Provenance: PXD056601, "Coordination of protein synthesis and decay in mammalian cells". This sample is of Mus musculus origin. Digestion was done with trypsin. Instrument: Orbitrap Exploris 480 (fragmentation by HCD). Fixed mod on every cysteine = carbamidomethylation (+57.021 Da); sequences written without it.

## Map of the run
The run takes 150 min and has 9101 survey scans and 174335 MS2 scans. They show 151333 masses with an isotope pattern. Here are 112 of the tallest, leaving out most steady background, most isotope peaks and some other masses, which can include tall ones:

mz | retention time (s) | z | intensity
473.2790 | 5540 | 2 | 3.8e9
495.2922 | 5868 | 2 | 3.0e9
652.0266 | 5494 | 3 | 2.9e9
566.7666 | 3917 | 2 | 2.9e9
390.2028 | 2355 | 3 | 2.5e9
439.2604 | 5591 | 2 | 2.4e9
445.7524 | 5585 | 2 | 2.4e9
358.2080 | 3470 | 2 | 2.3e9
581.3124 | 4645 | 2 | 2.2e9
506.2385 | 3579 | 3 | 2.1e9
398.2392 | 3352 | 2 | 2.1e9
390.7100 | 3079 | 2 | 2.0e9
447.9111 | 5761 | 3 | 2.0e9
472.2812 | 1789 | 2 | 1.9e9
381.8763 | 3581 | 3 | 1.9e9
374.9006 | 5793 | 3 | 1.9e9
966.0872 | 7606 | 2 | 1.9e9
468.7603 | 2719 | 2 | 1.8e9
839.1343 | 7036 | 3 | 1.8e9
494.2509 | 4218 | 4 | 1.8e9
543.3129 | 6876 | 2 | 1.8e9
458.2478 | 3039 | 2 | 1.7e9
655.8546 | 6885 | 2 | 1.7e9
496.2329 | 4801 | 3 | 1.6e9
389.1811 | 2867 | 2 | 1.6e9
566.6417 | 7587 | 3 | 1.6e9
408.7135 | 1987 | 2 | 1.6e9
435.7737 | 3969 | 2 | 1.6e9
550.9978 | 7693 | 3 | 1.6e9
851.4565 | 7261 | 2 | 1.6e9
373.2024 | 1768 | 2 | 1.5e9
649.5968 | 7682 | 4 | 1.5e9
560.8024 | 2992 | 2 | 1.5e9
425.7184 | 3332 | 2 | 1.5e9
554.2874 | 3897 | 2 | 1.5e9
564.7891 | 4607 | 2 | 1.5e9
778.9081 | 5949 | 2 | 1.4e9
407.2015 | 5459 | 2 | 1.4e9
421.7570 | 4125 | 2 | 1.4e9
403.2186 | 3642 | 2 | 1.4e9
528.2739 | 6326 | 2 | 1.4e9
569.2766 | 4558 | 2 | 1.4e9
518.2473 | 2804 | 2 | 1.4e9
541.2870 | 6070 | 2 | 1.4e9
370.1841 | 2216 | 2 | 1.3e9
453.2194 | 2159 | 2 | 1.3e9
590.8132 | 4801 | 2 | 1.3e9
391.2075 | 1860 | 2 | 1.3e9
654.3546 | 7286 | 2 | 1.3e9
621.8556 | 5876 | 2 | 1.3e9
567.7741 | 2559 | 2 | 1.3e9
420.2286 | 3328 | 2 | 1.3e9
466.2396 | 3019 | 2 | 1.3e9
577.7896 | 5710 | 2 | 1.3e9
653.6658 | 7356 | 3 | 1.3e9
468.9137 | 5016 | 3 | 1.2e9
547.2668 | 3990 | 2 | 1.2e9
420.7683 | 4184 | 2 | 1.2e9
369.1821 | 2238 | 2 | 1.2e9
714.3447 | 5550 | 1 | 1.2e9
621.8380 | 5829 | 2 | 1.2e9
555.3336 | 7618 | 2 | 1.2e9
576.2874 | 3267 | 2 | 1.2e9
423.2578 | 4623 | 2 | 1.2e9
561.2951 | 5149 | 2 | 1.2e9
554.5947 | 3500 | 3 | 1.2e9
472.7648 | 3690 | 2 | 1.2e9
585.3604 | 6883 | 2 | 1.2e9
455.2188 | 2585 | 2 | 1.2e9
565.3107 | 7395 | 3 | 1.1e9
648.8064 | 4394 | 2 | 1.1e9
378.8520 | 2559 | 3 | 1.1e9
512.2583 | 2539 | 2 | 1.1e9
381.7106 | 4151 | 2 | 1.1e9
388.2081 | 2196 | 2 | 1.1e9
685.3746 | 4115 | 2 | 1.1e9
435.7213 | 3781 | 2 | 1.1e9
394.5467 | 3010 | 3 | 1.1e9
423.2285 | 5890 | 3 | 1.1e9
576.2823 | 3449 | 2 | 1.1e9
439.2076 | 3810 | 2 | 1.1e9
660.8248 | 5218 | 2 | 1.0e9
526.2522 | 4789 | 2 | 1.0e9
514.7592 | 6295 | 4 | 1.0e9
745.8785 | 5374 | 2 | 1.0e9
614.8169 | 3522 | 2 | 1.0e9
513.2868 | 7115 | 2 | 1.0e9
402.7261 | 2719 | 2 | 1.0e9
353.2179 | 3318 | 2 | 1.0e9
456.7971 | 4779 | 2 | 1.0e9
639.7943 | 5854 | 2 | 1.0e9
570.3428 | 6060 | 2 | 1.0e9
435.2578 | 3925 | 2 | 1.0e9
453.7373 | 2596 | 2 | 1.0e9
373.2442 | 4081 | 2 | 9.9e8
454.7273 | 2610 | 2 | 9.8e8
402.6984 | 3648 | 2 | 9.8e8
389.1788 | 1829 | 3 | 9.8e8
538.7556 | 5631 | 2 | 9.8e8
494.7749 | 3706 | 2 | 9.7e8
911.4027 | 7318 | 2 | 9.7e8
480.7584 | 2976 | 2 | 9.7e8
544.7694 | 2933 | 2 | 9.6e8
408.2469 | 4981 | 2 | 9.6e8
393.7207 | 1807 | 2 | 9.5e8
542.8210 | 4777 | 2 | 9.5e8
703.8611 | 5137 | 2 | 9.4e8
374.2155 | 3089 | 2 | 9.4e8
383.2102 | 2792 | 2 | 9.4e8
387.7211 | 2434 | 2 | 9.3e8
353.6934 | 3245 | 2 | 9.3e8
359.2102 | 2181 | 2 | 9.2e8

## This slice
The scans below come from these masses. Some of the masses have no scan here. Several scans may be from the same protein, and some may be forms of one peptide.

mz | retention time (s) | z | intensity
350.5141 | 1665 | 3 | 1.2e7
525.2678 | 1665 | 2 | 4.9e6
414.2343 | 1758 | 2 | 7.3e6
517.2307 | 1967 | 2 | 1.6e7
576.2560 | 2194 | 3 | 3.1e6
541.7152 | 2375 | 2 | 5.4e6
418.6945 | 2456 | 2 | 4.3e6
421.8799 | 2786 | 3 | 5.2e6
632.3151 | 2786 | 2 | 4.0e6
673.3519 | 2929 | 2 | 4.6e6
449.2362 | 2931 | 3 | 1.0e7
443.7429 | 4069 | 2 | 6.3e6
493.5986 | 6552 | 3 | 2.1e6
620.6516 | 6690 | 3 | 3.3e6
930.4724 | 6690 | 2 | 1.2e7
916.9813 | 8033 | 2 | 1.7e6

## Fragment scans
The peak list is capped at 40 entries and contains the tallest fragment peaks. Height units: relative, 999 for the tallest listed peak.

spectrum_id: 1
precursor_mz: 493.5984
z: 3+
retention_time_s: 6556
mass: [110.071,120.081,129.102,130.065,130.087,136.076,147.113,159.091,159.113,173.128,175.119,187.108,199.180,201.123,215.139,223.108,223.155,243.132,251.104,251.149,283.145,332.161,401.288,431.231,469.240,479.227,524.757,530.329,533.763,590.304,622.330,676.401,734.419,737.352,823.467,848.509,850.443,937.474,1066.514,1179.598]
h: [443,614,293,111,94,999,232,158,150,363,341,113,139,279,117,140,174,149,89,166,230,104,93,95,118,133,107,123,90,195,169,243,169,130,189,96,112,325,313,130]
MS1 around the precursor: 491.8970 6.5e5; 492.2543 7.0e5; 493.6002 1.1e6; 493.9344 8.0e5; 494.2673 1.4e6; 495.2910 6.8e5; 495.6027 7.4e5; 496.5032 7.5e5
Assigned peaks:
- y1, 175.119
- y4, 622.330
- y5, 737.352
- y6, 850.443
- y7, 937.474
- y7^2, 469.240
- y8, 1066.514
- y8^2, 533.763
- y9, 1179.598
- y9^2, 590.304
- b2, 187.108
- y8-H2O^2, 524.757
- a2, 159.113
- immonium W, 159.091
Best match: VSILESLDKW[+3.9949]ER
Estimated probability: 0.90
From: cAMP-dependent protein kinase type I-alpha regulatory subunit (Prkar1a, Q9DBC7)

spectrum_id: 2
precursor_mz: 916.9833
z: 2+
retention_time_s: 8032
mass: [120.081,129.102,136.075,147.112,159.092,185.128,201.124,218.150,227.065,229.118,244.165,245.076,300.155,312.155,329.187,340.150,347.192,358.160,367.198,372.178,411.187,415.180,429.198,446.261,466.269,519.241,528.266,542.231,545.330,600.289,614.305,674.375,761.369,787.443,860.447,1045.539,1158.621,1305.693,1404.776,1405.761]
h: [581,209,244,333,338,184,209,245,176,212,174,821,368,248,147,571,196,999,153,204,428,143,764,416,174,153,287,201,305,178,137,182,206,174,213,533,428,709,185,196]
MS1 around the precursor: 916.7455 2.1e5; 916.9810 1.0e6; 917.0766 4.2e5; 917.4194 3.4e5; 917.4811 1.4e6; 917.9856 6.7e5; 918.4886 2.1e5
Assigned peaks:
- y1, 147.112
- y2, 218.150
- y3, 347.192
- y4, 446.261
- y5, 545.330
- y6, 674.375
- y9, 1045.539
- y10, 1158.621
- y11, 1305.693
- b2, 245.076
- b3, 358.160
- b4, 429.198
- b5, 528.266
- y1-H2O, 129.102
- y2-NH3, 201.124
- b2-H2O, 227.065
- b3-H2O, 340.150
- b4-H2O, 411.187
- internal LA, 185.128
- internal DL, 229.118
- internal DLA, 300.155
- internal IEE, 372.178
- internal FIEE, 519.241
- immonium F, 120.081
Best match: EDLAVFIEELEVVEAK
Estimated probability: 0.99
From: DNA topoisomerase 2-alpha (Top2a, Q01320)

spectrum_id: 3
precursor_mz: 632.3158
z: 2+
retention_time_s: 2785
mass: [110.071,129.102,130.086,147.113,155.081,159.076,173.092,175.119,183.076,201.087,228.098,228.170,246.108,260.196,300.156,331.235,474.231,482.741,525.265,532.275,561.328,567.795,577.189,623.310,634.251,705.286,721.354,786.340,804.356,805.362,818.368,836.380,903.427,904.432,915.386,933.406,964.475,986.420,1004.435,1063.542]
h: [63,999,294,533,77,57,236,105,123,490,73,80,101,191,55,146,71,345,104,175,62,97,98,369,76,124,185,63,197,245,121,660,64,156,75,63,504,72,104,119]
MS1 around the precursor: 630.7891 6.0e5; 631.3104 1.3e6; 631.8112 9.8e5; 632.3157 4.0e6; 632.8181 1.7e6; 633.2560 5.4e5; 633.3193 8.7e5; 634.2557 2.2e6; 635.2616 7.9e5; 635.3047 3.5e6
Assigned peaks:
- y1, 147.113
- y2, 260.196
- y3, 331.235
- y5, 561.328
- y6, 721.354
- y7, 836.380
- y8, 964.475
- y8^2, 482.741
- y9, 1063.542
- y9^2, 532.275
- y10^2, 567.795
- b2, 201.087
- b3, 300.156
- b7, 804.356
- b9, 1004.435
- y1-H2O, 129.102
- y1-NH3, 130.086
- y7-H2O, 818.368
- y8-NH3^2, 474.231
- b2-H2O, 183.076
- b5-H2O, 525.265
- b7-H2O, 786.340
- b8-H2O, 915.386
- b9-H2O, 986.420
- a2, 173.092
- precursor-H2O^2, 623.310
- internal VK, 228.170
Best match: EAVKDCTEALK
Estimated probability: 0.99
From: Mitochondrial import receptor subunit TOM34 (Tomm34, Q9CYG7)

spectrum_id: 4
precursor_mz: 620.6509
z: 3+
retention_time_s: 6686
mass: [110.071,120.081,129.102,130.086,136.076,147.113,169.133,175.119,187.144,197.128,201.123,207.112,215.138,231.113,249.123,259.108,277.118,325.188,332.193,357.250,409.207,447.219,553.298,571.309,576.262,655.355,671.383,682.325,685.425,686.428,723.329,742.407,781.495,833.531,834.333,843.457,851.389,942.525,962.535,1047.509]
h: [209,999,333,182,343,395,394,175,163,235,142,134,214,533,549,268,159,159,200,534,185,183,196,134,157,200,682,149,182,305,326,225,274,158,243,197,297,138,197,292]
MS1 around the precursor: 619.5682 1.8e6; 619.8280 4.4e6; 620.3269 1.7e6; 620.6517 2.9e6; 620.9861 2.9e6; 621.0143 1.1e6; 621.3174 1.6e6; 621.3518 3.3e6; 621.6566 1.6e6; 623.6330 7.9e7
Assigned peaks:
- y1, 147.113
- y3, 332.193
- y4, 447.219
- y5, 576.262
- y6, 723.329
- y7, 851.389
- y9, 1047.509
- b2, 215.138
- b6, 571.309
- y1-H2O, 129.102
- y1-NH3, 130.086
- b2-H2O, 197.128
- b6-H2O, 553.298
- a2, 187.144
- internal PVQ, 325.188
- immonium F, 120.081
Best match: LTVADALEPVQFEDGQK
Estimated probability: 0.99
From: cAMP-dependent protein kinase type I-alpha regulatory subunit (Prkar1a, Q9DBC7)

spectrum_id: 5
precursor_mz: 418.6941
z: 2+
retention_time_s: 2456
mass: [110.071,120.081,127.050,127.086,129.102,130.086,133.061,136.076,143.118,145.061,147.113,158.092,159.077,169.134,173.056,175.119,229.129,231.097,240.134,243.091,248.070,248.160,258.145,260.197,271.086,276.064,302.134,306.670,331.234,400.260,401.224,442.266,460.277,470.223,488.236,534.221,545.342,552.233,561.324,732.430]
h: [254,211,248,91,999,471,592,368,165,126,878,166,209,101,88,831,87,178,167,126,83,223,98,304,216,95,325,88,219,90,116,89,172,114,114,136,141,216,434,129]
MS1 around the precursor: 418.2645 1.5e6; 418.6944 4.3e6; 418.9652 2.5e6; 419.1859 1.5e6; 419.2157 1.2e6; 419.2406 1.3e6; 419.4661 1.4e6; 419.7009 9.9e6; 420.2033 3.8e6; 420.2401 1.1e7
Compared with scan 3, the neutral mass is about 427.24 Da lighter. The peaks in common include that scan's y1, y2, y3 and y5.
Assigned peaks:
- y1, 147.113
- y2, 260.197
- y3, 331.234
- y4, 460.277
- y5, 561.324
- b2, 276.064
- y1-H2O, 129.102
- y1-NH3, 130.086
- y4-H2O, 442.266
- a2, 248.070
- internal TEA, 302.134
Best match: DCTEALK
Estimated probability: 0.99
From: Mitochondrial import receptor subunit TOM34 (Tomm34, Q9CYG7)

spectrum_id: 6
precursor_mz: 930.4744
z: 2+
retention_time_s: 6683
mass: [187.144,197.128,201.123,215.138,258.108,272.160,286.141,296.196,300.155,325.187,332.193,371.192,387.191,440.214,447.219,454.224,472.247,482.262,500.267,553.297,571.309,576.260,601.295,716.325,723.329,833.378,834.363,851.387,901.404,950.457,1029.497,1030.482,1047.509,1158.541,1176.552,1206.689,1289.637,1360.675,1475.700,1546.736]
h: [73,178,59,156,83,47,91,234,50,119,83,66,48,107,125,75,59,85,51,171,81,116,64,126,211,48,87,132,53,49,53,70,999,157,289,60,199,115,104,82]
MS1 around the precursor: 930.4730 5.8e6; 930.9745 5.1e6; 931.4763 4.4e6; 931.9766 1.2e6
The same neutral mass as scan 4, at another charge and at about the same time. The peaks in common include that scan's b2, b6, y3, y4, y5, y6, y7 and y9.
Assigned peaks:
- y3, 332.193
- y4, 447.219
- y5, 576.260
- y6, 723.329
- y7, 851.387
- y8, 950.457
- y9, 1047.509
- y10, 1176.552
- y11, 1289.637
- y12, 1360.675
- y13, 1475.700
- y14, 1546.736
- b2, 215.138
- b5, 500.267
- b6, 571.309
- y7-H2O, 833.378
- y7-NH3, 834.363
- y9-H2O, 1029.497
- y9-NH3, 1030.482
- y10-H2O, 1158.541
- b2-H2O, 197.128
- b3-H2O, 296.196
- b5-H2O, 482.262
- b6-H2O, 553.297
- a2, 187.144
- internal TV, 201.123
- internal ADA, 258.108
- internal TVA, 272.160
- internal VAD, 286.141
- internal DAL, 300.155
- internal PVQ, 325.187
- internal ADAL, 371.192
- internal PVQFE, 601.295
- internal PVQFED, 716.325
Best match: LTVADALEPVQFEDGQK
Estimated probability: 0.99
From: cAMP-dependent protein kinase type I-alpha regulatory subunit (Prkar1a, Q9DBC7)

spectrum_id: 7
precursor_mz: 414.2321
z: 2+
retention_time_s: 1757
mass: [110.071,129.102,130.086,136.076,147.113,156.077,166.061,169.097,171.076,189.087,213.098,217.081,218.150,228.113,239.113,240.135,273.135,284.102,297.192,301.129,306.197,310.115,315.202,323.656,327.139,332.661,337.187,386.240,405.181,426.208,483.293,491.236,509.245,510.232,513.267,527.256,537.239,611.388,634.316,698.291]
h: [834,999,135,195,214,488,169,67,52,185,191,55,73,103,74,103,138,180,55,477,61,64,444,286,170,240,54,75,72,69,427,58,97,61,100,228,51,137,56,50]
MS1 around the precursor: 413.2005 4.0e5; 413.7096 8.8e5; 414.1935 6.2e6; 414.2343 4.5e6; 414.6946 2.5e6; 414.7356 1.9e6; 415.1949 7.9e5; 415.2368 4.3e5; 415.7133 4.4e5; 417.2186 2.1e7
Assigned peaks:
- y1, 147.113
- y2, 218.150
- y3, 315.202
- y4, 386.240
- y5, 483.293
- y6, 611.388
- y6^2, 306.197
- b2, 217.081
- b5, 513.267
- y1-H2O, 129.102
- y1-NH3, 130.086
- y3-H2O, 297.192
- a2, 189.087
- internal APA, 240.135
- internal PAPA, 337.187
Best match: SEKPAPAK
Estimated probability: 0.99
From: DNA topoisomerase 2-alpha (Top2a, Q01320)

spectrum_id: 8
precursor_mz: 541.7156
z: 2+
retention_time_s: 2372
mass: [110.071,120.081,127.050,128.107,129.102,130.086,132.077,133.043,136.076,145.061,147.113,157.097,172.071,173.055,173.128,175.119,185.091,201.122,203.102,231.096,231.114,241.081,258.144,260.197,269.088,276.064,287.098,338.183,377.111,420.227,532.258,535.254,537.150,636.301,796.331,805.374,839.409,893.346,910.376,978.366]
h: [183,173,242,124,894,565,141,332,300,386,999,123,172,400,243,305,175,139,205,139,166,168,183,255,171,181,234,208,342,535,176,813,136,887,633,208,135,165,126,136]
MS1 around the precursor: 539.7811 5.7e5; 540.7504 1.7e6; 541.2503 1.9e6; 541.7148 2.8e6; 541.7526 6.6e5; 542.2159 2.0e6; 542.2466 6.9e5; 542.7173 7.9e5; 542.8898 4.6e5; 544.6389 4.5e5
Assigned peaks:
- y1, 147.113
- y2, 260.197
- y3, 420.227
- y4, 535.254
- y5, 636.301
- y6, 796.331
- y7, 910.376
- b2, 173.055
- b3, 287.098
- y1-H2O, 129.102
- y1-NH3, 130.086
- y7-NH3, 893.346
- b3-H2O, 269.088
- a2, 145.061
- internal GN, 172.071
- internal DC, 276.064
- internal CTD, 377.111
- immonium C(cam), 133.043
Best match: DGNCTDCIK
Estimated probability: 0.99
From: Mitochondrial import receptor subunit TOM34 (Tomm34, Q9CYG7)

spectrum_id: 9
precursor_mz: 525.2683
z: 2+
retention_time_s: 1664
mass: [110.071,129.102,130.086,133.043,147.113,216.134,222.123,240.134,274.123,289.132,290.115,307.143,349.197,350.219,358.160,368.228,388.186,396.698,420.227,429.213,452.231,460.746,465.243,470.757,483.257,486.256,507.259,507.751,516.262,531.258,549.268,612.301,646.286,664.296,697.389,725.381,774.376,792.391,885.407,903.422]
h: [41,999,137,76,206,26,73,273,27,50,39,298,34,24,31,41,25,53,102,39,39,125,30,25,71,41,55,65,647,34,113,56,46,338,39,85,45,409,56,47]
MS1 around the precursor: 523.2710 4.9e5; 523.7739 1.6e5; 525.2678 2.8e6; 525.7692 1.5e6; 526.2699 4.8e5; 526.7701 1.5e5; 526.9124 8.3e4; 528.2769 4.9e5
Assigned peaks:
- y1, 147.113
- y2, 307.143
- y3, 420.227
- y4, 549.268
- y5, 664.296
- y6, 792.391
- y6^2, 396.698
- y7^2, 460.746
- b7, 903.422
- y1-H2O, 129.102
- y1-NH3, 130.086
- y2-H2O, 289.132
- y2-NH3, 290.115
- y4-H2O, 531.258
- y5-H2O, 646.286
- y6-H2O, 774.376
- y6-NH3^2, 388.186
- y7-NH3^2, 452.231
- b2-H2O, 240.134
- b3-H2O, 368.228
- b4-H2O, 483.257
- b5-H2O, 612.301
- b6-H2O, 725.381
- b7-H2O, 885.407
- precursor-H2O^2, 516.262
- internal LC, 274.123
- internal DEL, 358.160
- internal KDEL, 486.256
- immonium C(cam), 133.043
Best match: EKKDELCK
Estimated probability: 0.99
From: DNA topoisomerase 2-alpha (Top2a, Q01320)

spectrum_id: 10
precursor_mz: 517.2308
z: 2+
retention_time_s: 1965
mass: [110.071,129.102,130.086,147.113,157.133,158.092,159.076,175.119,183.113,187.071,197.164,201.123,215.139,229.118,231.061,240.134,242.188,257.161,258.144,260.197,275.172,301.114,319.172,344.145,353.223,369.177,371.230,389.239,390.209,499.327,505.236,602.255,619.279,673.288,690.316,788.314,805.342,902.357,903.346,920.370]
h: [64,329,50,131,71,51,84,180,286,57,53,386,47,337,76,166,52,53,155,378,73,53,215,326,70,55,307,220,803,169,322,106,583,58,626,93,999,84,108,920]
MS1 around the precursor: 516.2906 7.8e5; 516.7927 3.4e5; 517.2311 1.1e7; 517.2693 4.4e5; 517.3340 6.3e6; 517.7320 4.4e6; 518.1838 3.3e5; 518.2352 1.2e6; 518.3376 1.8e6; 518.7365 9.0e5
Assigned peaks:
- y1, 175.119
- y3, 319.172
- y4, 390.209
- y5, 505.236
- y6, 619.279
- y7, 690.316
- y8, 805.342
- y9, 920.370
- b2, 229.118
- b3, 344.145
- y1-NH3, 158.092
- y6-NH3, 602.255
- y7-NH3, 673.288
- y8-NH3, 788.314
- y9-H2O, 902.357
- y9-NH3, 903.346
- a2, 201.123
- internal DA-CO, 159.076
- internal DA, 187.071
- internal DD, 231.061
- internal DAN, 301.114
Best match: LDDANDAGSR
Estimated probability: 0.99
From: DNA topoisomerase 2-alpha (Top2a, Q01320)

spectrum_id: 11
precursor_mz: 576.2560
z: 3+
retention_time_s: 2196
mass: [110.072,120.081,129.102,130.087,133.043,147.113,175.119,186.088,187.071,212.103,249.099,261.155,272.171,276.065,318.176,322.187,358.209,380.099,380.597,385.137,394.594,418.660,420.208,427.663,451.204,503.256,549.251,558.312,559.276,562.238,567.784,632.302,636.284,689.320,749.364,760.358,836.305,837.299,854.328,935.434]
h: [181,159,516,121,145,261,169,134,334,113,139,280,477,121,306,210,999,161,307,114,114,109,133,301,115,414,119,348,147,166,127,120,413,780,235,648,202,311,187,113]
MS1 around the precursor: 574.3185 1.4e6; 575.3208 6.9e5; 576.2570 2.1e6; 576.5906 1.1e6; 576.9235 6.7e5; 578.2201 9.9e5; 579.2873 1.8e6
Assigned peaks:
- y1, 147.113
- y3, 261.155
- y4, 318.176
- y6, 503.256
- y7, 632.302
- y8, 689.320
- y9, 760.358
- b4, 451.204
- b7^2, 427.663
- y1-H2O, 129.102
- y1-NH3, 130.087
- b2-NH3, 249.099
- b5-NH3, 562.238
- b7-H2O, 836.305
- b7-NH3, 837.299
- b7-H2O^2, 418.660
- internal QG, 186.088
- internal GE, 187.071
- internal CD, 276.065
- immonium H, 110.072
- immonium C(cam), 133.043
Best match: QHQGQCDLAGEGQGGGK
Estimated probability: 0.99
From: Elongation factor-like GTPase 1 (Efl1, Q8C0D5)

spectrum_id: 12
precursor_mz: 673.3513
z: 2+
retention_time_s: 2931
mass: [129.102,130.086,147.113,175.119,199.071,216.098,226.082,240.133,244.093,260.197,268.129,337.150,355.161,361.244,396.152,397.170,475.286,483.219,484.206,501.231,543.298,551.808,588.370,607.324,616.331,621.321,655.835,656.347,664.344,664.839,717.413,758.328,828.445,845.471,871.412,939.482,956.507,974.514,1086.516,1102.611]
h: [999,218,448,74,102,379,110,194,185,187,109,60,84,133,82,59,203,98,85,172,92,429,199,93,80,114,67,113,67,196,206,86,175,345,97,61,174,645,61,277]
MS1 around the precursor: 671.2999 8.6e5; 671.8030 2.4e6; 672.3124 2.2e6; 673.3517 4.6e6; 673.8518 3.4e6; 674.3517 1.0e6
Assigned peaks:
- y1, 147.113
- y2, 260.197
- y3, 361.244
- y4, 475.286
- y5, 588.370
- y6, 717.413
- y7, 845.471
- y8, 974.514
- y9, 1102.611
- y9^2, 551.808
- y10^2, 616.331
- b2, 244.093
- b4, 501.231
- b6, 758.328
- b7, 871.412
- y1-H2O, 129.102
- y1-NH3, 130.086
- y7-NH3, 828.445
- y8-H2O, 956.507
- y9-NH3^2, 543.298
- y10-H2O^2, 607.324
- b2-H2O, 226.082
- b3-NH3, 355.161
- b4-H2O, 483.219
- b4-NH3, 484.206
- a2, 216.098
- precursor-H2O^2, 664.344
- precursor-NH3^2, 664.839
Best match: NEKEQELNTLK
Estimated probability: 0.99
From: DNA topoisomerase 2-alpha (Top2a, Q01320)

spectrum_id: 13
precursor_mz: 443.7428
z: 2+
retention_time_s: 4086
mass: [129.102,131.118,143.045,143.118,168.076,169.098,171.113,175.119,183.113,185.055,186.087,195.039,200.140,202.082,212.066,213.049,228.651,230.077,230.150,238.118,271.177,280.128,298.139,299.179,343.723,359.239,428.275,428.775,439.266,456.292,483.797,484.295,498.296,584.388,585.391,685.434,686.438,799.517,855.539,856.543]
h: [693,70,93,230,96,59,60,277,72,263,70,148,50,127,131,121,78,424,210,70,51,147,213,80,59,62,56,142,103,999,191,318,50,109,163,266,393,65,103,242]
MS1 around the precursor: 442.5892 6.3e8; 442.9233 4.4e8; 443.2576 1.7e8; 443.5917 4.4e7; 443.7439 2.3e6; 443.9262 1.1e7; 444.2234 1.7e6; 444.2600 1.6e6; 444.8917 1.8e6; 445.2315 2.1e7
Assigned peaks: no assignments
Best match: unidentified

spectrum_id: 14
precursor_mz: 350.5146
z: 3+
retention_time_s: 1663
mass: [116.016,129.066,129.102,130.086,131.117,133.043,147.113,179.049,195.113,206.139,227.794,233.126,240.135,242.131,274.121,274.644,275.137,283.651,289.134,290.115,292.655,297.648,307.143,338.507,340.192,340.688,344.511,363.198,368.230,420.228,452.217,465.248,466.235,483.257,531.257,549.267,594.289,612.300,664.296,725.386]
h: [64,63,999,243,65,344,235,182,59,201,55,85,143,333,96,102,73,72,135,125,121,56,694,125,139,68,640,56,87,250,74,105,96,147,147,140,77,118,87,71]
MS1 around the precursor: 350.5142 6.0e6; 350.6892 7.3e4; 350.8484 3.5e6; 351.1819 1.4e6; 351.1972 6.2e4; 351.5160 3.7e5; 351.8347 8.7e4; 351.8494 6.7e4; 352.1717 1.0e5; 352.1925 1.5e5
The same neutral mass as scan 9, in a different charge state and at about the same time. Shared peaks include that scan's y1, y2, y3, y4 and y5.
Assigned peaks:
- y1, 147.113
- y2, 307.143
- y3, 420.228
- y4, 549.267
- y4^2, 275.137
- y5, 664.296
- b7^2, 452.217
- y1-H2O, 129.102
- y1-NH3, 130.086
- y2-H2O, 289.134
- y2-NH3, 290.115
- y4-H2O, 531.257
- b2-H2O, 240.135
- b3-H2O, 368.230
- b4-H2O, 483.257
- b4-H2O^2, 242.131
- b5-H2O, 612.300
- b6-H2O, 725.386
- b6-H2O^2, 363.198
- precursor-H2O^3, 344.511
- internal LC, 274.121
- immonium C(cam), 133.043
Best match: EKKDELCK
Estimated probability: 0.99
From: DNA topoisomerase 2-alpha (Top2a, Q01320)

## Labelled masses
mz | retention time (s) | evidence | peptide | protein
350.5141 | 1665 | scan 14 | EKKDELCK | Top2a
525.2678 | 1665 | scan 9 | EKKDELCK | Top2a
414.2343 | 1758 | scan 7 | SEKPAPAK | Top2a
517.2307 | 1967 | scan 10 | LDDANDAGSR | Top2a
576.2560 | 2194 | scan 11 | QHQGQCDLAGEGQGGGK | Efl1
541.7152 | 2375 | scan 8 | DGNCTDCIK | Tomm34
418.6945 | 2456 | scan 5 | DCTEALK | Tomm34
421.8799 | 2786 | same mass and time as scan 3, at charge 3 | EAVKDCTEALK | Tomm34
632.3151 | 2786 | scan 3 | EAVKDCTEALK | Tomm34
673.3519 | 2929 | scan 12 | NEKEQELNTLK | Top2a
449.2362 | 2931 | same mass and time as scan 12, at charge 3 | NEKEQELNTLK | Top2a
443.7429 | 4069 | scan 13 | unknown | -
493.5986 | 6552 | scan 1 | VSILESLDKW[+3.9949]ER | Prkar1a
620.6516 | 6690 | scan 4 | LTVADALEPVQFEDGQK | Prkar1a
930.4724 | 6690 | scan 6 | LTVADALEPVQFEDGQK | Prkar1a
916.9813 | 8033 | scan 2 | EDLAVFIEELEVVEAK | Top2a

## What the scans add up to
- Scans 1, 4 and 6: 2 peptides of cAMP-dependent protein kinase type I-alpha regulatory subunit (Prkar1a, Q9DBC7). These scans cover residues 253-281 of its 381 residues.
- Scans 2, 7, 9, 10, 12 and 14: 5 peptides of DNA topoisomerase 2-alpha (Top2a, Q01320). These scans cover residues 440-449, 1136-1143, 1146-1156, 1166-1181 and 1448-1455 of its 1528 residues.
- Scans 3, 5 and 8: 3 peptides of Mitochondrial import receptor subunit TOM34 (Tomm34, Q9CYG7). These scans cover residues 64-72 and 245-255 of its 309 residues.